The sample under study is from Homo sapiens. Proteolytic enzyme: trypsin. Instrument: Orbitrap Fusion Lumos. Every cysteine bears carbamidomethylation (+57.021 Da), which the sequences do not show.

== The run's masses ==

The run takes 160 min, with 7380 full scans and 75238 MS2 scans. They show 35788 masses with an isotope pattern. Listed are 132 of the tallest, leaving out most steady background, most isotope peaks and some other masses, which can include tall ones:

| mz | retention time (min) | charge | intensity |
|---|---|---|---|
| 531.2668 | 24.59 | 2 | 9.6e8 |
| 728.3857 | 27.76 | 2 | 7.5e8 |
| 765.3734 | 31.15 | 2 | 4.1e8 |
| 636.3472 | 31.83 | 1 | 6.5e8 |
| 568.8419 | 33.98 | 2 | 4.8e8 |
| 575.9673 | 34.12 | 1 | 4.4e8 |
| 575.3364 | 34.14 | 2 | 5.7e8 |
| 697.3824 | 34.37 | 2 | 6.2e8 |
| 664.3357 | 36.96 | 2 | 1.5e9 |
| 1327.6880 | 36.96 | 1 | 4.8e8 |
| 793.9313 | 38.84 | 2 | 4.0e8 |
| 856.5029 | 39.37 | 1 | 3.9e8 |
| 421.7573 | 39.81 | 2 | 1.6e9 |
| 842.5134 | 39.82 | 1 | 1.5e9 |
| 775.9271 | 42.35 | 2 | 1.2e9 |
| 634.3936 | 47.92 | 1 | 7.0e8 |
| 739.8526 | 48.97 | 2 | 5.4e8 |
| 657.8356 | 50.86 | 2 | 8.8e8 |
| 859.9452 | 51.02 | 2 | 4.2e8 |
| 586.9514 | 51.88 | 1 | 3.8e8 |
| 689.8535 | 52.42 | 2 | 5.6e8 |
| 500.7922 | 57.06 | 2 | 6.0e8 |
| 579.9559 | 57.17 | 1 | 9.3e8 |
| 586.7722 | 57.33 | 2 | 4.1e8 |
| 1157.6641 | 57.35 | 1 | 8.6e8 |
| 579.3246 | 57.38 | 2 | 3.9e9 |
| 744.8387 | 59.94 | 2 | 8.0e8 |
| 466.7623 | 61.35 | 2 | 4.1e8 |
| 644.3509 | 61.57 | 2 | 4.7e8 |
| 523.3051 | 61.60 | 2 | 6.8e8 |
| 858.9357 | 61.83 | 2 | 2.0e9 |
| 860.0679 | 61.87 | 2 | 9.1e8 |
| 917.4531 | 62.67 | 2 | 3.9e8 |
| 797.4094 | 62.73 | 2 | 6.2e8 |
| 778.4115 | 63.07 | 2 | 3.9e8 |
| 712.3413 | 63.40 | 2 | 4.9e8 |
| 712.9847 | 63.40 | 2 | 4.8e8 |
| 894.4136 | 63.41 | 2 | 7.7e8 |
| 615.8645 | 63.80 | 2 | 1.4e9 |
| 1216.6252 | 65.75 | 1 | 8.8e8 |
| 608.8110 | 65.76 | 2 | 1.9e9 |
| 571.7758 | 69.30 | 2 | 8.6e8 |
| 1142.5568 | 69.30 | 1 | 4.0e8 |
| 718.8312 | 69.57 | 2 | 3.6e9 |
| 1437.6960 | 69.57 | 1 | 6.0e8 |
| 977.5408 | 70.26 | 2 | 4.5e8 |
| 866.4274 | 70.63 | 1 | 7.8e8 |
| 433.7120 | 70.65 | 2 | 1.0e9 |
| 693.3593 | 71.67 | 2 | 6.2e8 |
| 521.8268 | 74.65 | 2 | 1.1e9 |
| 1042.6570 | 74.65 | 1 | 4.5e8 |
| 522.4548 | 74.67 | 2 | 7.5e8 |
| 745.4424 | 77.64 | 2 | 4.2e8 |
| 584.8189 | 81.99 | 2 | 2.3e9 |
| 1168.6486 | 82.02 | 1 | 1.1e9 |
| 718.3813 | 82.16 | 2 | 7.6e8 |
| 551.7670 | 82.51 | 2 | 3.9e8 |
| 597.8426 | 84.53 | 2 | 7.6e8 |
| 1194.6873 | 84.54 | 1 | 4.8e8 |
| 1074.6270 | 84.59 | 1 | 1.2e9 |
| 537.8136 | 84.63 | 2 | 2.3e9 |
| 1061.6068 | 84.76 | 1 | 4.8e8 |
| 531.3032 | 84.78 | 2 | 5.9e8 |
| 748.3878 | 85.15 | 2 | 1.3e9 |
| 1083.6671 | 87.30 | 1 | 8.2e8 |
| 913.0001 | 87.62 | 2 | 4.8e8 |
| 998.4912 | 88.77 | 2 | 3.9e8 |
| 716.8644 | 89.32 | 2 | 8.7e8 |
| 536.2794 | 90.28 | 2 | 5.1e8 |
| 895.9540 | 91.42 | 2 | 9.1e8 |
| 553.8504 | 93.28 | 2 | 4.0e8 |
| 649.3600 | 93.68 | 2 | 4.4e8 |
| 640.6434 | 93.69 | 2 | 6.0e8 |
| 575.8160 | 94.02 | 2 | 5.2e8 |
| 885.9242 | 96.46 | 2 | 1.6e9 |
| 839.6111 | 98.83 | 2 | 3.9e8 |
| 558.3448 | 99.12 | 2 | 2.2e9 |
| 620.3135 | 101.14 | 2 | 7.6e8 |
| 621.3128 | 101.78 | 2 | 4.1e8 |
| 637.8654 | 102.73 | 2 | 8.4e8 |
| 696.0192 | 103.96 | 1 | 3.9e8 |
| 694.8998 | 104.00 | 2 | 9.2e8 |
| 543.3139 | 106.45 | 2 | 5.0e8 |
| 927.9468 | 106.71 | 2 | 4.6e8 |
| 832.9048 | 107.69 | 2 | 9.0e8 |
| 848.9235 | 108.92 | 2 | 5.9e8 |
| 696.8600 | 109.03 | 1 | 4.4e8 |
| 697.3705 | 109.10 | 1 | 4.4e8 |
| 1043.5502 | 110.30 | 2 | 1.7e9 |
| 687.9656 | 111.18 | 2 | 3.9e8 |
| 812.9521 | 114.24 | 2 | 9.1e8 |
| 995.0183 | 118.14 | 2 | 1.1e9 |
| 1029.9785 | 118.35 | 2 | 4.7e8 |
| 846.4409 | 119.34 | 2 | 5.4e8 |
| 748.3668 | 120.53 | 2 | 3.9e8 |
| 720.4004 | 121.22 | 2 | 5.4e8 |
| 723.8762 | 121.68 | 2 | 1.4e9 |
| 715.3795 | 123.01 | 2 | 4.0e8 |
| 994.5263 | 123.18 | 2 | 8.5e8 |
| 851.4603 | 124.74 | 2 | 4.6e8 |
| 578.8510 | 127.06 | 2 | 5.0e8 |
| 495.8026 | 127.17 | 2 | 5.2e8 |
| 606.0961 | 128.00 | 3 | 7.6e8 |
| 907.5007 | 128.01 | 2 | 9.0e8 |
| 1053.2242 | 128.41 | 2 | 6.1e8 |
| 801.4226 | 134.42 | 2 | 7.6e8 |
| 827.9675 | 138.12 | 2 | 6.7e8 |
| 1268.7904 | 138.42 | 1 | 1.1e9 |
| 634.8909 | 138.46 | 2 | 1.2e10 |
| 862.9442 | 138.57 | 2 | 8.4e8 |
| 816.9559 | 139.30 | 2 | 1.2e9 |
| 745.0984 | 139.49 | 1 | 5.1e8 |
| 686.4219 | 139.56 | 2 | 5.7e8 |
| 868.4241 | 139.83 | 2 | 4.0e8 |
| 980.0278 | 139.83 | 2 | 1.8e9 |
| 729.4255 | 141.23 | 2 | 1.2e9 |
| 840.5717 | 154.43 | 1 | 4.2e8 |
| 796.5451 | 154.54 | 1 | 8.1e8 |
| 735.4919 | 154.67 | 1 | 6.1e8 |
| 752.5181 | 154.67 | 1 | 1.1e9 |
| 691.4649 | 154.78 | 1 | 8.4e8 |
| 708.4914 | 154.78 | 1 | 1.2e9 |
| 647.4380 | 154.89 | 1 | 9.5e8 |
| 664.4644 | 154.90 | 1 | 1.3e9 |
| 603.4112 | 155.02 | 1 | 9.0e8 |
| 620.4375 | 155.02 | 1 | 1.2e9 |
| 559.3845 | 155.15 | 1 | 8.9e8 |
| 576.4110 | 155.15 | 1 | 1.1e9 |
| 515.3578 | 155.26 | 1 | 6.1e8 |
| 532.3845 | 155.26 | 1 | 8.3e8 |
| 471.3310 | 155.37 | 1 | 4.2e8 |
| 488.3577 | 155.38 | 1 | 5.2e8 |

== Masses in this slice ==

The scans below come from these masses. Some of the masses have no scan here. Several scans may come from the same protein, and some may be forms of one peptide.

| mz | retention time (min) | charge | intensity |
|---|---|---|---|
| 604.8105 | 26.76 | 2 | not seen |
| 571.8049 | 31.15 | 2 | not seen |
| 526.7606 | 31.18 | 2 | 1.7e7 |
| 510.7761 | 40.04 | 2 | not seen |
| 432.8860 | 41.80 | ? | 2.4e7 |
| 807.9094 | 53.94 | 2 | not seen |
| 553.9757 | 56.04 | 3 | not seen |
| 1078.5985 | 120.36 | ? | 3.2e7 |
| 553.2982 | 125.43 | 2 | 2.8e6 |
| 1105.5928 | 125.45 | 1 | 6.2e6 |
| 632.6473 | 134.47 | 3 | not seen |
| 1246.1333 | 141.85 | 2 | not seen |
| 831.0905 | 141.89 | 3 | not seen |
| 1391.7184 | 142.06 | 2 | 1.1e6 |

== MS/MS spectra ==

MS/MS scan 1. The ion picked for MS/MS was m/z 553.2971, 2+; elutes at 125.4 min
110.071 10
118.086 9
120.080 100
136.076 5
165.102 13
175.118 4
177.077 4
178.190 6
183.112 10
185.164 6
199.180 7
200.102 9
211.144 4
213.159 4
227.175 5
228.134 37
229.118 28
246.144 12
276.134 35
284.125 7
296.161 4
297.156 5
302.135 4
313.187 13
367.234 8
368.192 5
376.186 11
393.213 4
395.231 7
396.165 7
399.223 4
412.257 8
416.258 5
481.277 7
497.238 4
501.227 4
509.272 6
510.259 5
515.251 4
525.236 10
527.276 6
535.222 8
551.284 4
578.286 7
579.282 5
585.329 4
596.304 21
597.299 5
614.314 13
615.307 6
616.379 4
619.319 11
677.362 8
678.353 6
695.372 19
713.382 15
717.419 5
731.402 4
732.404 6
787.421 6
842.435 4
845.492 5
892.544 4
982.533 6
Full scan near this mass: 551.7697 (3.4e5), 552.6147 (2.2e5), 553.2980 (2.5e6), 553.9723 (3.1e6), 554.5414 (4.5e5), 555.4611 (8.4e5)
Peak labels: 120.080 is immonium F | 228.134 is y2-H2O | 276.134 is internal-FQ | 229.118 is y2-NH3 | 596.304 is b6-H2O | 695.372 is b7-H2O | 713.382 is b7 | 614.314 is b6 | 313.187 is b3 | 246.144 is y2 | 376.186 is y3-NH3 | 118.086 is y1 | 200.102 is b2 | 412.257 is b4 | 395.231 is b4-NH3 | 284.125 is internal-VDS-H2O | 185.164 is internal-LV-CO | 527.276 is b5 | 509.272 is b5-H2O | 510.259 is b5-NH3 | 213.159 is internal-LV | 296.161 is b3-NH3 | 302.135 is internal-VDS | 842.435 is b8-H2O | 399.223 is internal-ALVD | 393.213 is y3
Candidates, best first:
1) QALVDSVFQV | 99%
Protein: Retinol-binding protein 3 (RBP3, P10745)

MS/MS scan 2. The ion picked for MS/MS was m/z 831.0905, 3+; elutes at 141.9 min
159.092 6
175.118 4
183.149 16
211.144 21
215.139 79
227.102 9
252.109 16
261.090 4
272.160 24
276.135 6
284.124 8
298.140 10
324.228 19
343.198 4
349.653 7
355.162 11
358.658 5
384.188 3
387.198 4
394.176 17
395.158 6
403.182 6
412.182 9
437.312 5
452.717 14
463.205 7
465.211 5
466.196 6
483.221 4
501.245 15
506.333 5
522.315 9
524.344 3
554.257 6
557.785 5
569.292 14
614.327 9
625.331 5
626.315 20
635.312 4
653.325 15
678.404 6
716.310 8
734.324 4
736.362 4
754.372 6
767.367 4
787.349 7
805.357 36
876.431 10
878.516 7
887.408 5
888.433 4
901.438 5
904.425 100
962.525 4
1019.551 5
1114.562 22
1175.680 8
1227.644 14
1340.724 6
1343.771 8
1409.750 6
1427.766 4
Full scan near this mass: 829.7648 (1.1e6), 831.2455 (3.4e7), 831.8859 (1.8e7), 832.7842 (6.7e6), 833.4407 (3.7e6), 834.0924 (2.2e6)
Peak labels: 904.425 is b10 | 215.139 is y2 | 805.357 is b9 | 272.160 is y3 | 1114.562 is b12 | 211.144 is internal-PL | 626.315 is y7 | 324.228 is internal-PLL | 394.176 is b9-H2O++ | 183.149 is internal-PL-CO | 252.109 is b2 | 501.245 is b11++ | 1227.644 is b13 | 569.292 is y6 | 452.717 is b10++ | 355.162 is internal-GPEA | 876.431 is a10 | 298.140 is internal-PEA | 412.182 is internal-QGPE | 227.102 is internal-PE | 614.327 is b13++ | 284.124 is internal-GPE | 716.310 is b8-H2O | 787.349 is b9-H2O | 463.205 is b5 | 754.372 is y8 | 1340.724 is b14 | 1409.750 is b15-H2O | 276.135 is internal-FQ | 403.182 is b9++ | 557.785 is b12++ | 358.658 is b8-H2O++ | 901.438 is y9 | 437.312 is internal-PLLL | 343.198 is y4 | 734.324 is b8 | 736.362 is y8-H2O | 1427.766 is b15 | 483.221 is internal-PGGPSS | 524.344 is internal-PLLLS
Candidates, best first:
1) HNPGGPSSAVPLLLSYFQGPEAGPV | 99%
Protein: Retinol-binding protein 3 (RBP3, P10745)

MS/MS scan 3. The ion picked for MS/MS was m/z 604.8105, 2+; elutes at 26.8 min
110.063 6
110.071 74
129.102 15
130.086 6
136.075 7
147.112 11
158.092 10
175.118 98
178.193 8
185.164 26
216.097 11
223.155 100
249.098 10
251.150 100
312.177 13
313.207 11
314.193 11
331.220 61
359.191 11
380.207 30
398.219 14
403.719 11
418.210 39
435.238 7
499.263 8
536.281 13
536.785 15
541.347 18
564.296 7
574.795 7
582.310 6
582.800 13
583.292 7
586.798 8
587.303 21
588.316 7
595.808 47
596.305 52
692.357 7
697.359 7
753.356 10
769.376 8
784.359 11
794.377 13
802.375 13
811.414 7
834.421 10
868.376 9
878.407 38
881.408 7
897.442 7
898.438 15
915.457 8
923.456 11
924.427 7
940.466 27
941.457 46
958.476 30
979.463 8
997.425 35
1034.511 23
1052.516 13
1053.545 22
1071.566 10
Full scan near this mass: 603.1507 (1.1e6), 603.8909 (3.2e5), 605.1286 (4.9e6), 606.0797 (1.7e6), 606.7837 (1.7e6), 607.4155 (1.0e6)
Peak labels: 251.150 is b2 | 223.155 is a2 | 175.118 is y1 | 110.071 is immonium H | 331.220 is y2 | 596.305 is precursor-NH3++ | 595.808 is precursor-H2O++ | 941.457 is y7-NH3 | 878.407 is b7 | 958.476 is y7 | 380.207 is b3-H2O | 940.466 is y7-H2O | 1034.511 is b8 | 1053.545 is y8-H2O | 536.785 is y8++ isotope | 398.219 is b3 | 536.281 is y8++ | 794.377 is y6-NH3 | 314.193 is y2-NH3 | 1071.566 is y8 | 158.092 is y1-NH3 | 499.263 is b4 | 692.357 is y5-H2O | 136.075 is immonium Y | 811.414 is y6 | 582.310 is b5-H2O
Candidates, best first:
1) HLFTTYDRR | 99%
Protein: Retinol-binding protein 3 (RBP3, P10745)

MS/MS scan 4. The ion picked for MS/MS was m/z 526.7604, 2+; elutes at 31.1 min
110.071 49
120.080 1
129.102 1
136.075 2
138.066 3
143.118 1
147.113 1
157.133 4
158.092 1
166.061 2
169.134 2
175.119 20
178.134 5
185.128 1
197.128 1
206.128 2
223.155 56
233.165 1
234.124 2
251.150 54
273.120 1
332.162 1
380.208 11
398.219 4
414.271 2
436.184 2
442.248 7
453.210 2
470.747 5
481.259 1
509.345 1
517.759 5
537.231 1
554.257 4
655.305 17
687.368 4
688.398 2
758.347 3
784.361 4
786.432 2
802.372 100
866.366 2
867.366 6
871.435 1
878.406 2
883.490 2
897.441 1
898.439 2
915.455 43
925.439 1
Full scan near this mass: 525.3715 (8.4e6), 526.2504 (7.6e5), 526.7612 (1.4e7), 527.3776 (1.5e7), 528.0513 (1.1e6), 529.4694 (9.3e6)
Against scan 3, this peptide measures about 156.10 Da lighter. Shared peaks include scan 3's b2, b3, b7 and y1. Shifted by that mass: that scan's y6 to 655.305 (y5 here), y7 to 802.372 (y6 here), y8 to 915.455 (y7 here).
Peak labels: 802.372 is y6 | 223.155 is a2 | 251.150 is b2 | 110.071 is immonium H | 915.455 is y7 | 175.119 is y1 | 655.305 is y5 | 380.208 is b3-H2O | 517.759 is precursor-H2O++ | 398.219 is b3 | 554.257 is y4 | 784.361 is y6-H2O | 136.075 is immonium Y | 878.406 is b7 | 436.184 is y3-NH3 | 453.210 is y3 | 898.439 is y7-NH3 | 273.120 is y2-NH3 | 537.231 is y4-NH3 | 158.092 is y1-NH3 | 897.441 is y7-H2O | 120.080 is immonium F | 481.259 is b4-H2O
Candidates, best first:
1) HLFTTYDR | 99%
Protein: Retinol-binding protein 3 (RBP3, P10745)

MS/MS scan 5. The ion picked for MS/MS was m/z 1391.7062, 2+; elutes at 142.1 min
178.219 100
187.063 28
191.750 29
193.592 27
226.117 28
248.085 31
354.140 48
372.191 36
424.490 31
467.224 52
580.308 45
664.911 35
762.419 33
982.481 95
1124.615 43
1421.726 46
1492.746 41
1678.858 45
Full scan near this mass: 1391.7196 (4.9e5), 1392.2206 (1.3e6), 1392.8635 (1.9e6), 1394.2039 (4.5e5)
Peak labels: 982.481 is b9 | 467.224 is b4 | 354.140 is b3 | 1421.726 is b13 | 1678.858 is b16 | 580.308 is b5 | 1492.746 is b14 | 762.419 is b7-H2O | 248.085 is y2 | 226.117 is internal-PQ
Candidates, best first:
1) SHEILSISDPQTLASVLTAGVQSSLND | 90%
Protein: Retinol-binding protein 3 (RBP3, P10745)

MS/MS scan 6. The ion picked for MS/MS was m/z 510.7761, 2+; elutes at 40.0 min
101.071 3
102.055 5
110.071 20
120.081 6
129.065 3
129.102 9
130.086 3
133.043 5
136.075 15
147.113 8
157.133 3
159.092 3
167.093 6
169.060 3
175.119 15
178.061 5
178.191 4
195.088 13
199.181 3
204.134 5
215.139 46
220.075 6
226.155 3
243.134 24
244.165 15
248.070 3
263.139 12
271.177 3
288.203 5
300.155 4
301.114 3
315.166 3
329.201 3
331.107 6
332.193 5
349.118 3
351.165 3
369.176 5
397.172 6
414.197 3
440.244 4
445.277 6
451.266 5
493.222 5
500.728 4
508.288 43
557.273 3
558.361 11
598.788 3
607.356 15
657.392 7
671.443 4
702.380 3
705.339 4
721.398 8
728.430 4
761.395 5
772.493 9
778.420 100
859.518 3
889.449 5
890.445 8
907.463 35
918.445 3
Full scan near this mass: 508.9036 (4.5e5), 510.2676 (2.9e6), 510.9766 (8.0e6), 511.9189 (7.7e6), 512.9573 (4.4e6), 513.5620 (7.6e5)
Peak labels: 778.420 is y7 | 215.139 is a2 | 508.288 is y4 | 907.463 is y8 | 243.134 is b2 | 136.075 is immonium Y | 175.119 is y1 | 607.356 is y5 | 890.445 is y8-NH3 | 721.398 is y6 | 397.172 is b4-NH3 | 761.395 is y7-NH3 | 889.449 is y8-H2O | 288.203 is y2 | 102.055 is immonium E | 451.266 is y3 | 300.155 is b3 | 271.177 is y2-NH3 | 414.197 is b4 | 301.114 is internal-EGN
Candidates, best first:
1) LEGNVGYLR | 99%
Protein: Retinol-binding protein 3 (RBP3, P10745)

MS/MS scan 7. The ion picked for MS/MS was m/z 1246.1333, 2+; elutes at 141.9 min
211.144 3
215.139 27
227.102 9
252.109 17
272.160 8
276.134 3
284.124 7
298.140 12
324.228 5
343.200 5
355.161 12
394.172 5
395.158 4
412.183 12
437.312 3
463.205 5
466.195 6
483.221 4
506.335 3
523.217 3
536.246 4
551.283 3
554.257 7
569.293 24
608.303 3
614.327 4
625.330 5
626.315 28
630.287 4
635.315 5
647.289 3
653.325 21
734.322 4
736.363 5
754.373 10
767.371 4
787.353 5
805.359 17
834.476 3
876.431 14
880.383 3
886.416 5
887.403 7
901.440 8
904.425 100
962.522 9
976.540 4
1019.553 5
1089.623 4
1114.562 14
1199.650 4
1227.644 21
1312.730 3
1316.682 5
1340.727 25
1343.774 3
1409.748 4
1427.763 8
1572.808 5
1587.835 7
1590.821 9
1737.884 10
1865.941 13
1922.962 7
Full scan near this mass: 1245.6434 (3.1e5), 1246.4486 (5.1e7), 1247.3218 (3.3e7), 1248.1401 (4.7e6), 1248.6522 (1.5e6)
Same neutral mass as scan 2, at another charge and at about the same time. The peaks in common include scan 2's b15, y2, y3, y4, y6, y7, y8 and y9.
Peak labels: 904.425 is b10 | 626.315 is y7 | 215.139 is y2 | 1340.727 is b14 | 569.293 is y6 | 1227.644 is b13 | 252.109 is b2 | 805.359 is b9 | 876.431 is a10 | 1114.562 is b12 | 1865.941 is b18 | 355.161 is internal-GPEA | 298.140 is internal-PEA | 412.183 is internal-QGPE | 1737.884 is b17 | 754.373 is y8 | 227.102 is internal-PE | 1590.821 is b16 | 272.160 is y3 | 1427.763 is b15 | 901.440 is y9 | 887.403 is b10-NH3 | 1922.962 is b19 | 284.124 is internal-GPE | 1587.835 is y15 | 736.363 is y8-H2O | 324.228 is internal-PLL | 343.200 is y4 | 886.416 is b10-H2O | 1572.808 is b16-H2O | 787.353 is b9-H2O | 463.205 is b5 | 483.221 is internal-PGGPSS | 1409.748 is b15-H2O | 734.322 is b8 | 614.327 is b13++ | 1199.650 is a13 | 437.312 is internal-PLLL | 276.134 is internal-FQ | 551.283 is y6-H2O | 647.289 is b7 | 211.144 is internal-PL | 1312.730 is a14 | 608.303 is y7-H2O
Candidates, best first:
1) HNPGGPSSAVPLLLSYFQGPEAGPV | 99%
Protein: Retinol-binding protein 3 (RBP3, P10745)

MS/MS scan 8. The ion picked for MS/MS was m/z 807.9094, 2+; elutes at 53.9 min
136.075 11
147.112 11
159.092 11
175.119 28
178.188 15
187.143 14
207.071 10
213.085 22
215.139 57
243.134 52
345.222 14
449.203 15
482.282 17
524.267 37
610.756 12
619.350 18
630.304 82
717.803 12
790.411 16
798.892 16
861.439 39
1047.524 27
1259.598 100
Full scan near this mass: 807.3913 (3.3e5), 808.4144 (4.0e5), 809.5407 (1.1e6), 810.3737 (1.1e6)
Peak labels: 1259.598 is y11 | 630.304 is y11++ | 215.139 is a2 | 243.134 is b2 | 861.439 is y8 | 524.267 is y9++ | 175.119 is y1 | 1047.524 is y9 | 213.085 is internal-PD | 619.350 is y5 | 482.282 is y4 | 798.892 is precursor-H2O++ | 345.222 is y3 | 159.092 is immonium W
Candidates, best first:
1) ELLPDWGGQHHGLR | 99%
Protein: Palmitoyl thioesterase CPT1C (CPT1C, Q8TCG5)

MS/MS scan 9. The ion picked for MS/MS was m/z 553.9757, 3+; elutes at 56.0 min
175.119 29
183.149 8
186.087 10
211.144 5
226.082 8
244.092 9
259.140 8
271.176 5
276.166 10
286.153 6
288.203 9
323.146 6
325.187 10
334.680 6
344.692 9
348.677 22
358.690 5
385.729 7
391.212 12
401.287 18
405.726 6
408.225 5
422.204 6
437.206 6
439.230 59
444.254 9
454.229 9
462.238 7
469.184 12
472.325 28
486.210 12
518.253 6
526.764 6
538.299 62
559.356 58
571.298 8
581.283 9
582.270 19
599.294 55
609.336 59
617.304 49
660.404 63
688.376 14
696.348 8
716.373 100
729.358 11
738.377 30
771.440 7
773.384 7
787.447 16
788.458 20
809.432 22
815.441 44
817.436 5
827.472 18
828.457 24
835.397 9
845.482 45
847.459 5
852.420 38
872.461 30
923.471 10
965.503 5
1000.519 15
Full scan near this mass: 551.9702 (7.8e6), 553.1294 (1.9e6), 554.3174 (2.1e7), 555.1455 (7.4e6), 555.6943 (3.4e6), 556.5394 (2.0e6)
Peak labels: 716.373 is b6 | 660.404 is y6 | 559.356 is y5 | 599.294 is b5-H2O | 617.304 is b5 | 845.482 is y8 | 815.441 is b7 | 872.461 is b8 | 175.119 is y1 | 472.325 is y4 | 828.457 is y8-NH3 | 788.458 is y7 | 401.287 is y3 | 827.472 is y8-H2O | 787.447 is a7 | 1000.519 is b9 | 688.376 is a6 | 391.212 is b3 | 186.087 is internal-GQ | 288.203 is y2 | 771.440 is y7-NH3 | 385.729 is y7-H2O++ | 358.690 is b6++ | 271.176 is y2-NH3 | 408.225 is b7++
Candidates, best first:
1) YARPEVVGQTSALLR | 99%
Protein: Retinol-binding protein 3 (RBP3, P10745)

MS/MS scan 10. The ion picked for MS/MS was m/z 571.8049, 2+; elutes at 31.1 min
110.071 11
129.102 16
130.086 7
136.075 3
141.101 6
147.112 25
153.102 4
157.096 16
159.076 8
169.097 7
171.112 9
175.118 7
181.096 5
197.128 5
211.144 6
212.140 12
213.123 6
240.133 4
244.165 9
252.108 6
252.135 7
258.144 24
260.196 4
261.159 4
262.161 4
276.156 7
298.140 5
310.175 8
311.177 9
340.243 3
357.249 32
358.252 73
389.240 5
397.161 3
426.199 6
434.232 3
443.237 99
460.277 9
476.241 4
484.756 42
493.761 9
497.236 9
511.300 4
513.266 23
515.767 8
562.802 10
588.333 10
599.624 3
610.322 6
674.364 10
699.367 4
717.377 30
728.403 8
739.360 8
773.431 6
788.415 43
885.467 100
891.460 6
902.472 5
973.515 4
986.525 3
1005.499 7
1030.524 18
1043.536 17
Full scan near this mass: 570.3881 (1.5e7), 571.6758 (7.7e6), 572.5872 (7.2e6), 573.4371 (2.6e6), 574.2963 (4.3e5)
Peak labels: 885.467 is y8 | 443.237 is y8++ | 788.415 is y7 | 484.756 is y9-H2O++ | 717.377 is y6 | 147.112 is y1 | 258.144 is b3 | 513.266 is y10-H2O++ | 1043.536 is y10 | 157.096 is b2 | 129.102 is a2 | 588.333 is y5 | 562.802 is precursor-H2O++ | 493.761 is y9++ | 497.236 is internal-PAEQA | 460.277 is y4 | 159.076 is internal-GT | 276.156 is y2 | 130.086 is y1-NH3 | 169.097 is internal-PA | 610.322 is internal-PAEQAL | 426.199 is internal-PAEQ | 141.101 is internal-PA-CO | 389.240 is y3 | 298.140 is internal-PAE | 240.133 is b3-H2O | 699.367 is y6-H2O | 434.232 is y8-H2O++ | 986.525 is y9
Candidates, best first:
1) VGTPAEQALEK | 99%
Protein: Retinol-binding protein 3 (RBP3, P10745)

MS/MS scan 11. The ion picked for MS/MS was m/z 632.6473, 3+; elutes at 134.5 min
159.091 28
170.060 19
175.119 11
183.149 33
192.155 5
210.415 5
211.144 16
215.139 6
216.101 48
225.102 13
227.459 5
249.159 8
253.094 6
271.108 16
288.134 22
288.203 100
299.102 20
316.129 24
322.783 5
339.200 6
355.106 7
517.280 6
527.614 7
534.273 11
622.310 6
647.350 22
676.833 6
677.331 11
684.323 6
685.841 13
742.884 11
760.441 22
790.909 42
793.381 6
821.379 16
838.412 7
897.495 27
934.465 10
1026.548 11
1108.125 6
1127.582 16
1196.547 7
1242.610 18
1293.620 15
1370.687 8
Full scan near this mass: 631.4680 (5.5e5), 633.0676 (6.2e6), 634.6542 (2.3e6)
Peak labels: 288.203 is y2 | 790.909 is y13++ | 183.149 is internal-PL-CO | 159.091 is immonium W | 897.495 is y7 | 316.129 is b2 | 288.134 is a2 | 760.441 is y6 | 647.350 is y5 | 1242.610 is y10 | 211.144 is internal-PL | 1127.582 is y9 | 685.841 is y11++ | 534.273 is y4 | 175.119 is y1 | 677.331 is y11-NH3++ | 1026.548 is y8 | 1370.687 is y11 | 676.833 is y11-H2O++ | 339.200 is internal-PLQ | 684.323 is internal-PLQDTE
Candidates, best first:
1) WEPLQDTEHLIMDLR | 99%
Protein: Retinol-binding protein 3 (RBP3, P10745)

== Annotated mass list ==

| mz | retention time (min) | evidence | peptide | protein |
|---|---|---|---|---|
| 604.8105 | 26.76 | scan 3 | HLFTTYDRR | RBP3 |
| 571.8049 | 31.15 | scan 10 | VGTPAEQALEK | RBP3 |
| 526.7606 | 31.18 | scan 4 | HLFTTYDR | RBP3 |
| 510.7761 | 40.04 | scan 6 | LEGNVGYLR | RBP3 |
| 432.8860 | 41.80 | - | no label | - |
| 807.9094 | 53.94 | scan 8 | ELLPDWGGQHHGLR | CPT1C |
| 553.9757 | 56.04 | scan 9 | YARPEVVGQTSALLR | RBP3 |
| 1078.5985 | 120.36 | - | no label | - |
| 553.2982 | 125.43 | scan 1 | QALVDSVFQV | RBP3 |
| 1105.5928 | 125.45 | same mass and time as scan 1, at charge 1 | QALVDSVFQV | RBP3 |
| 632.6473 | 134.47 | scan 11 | WEPLQDTEHLIMDLR | RBP3 |
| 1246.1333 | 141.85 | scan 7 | HNPGGPSSAVPLLLSYFQGPEAGPV | RBP3 |
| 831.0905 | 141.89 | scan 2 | HNPGGPSSAVPLLLSYFQGPEAGPV | RBP3 |
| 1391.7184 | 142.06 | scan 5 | SHEILSISDPQTLASVLTAGVQSSLND | RBP3 |

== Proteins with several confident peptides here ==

- Scans 1, 2, 3, 4, 5, 6, 7, 9, 10 and 11: 9 peptides of Retinol-binding protein 3 (RBP3, P10745). These scans cover residues 58-84, 126-134, 305-315, 423-432, 465-513 and 651-665 of its 1247 residues.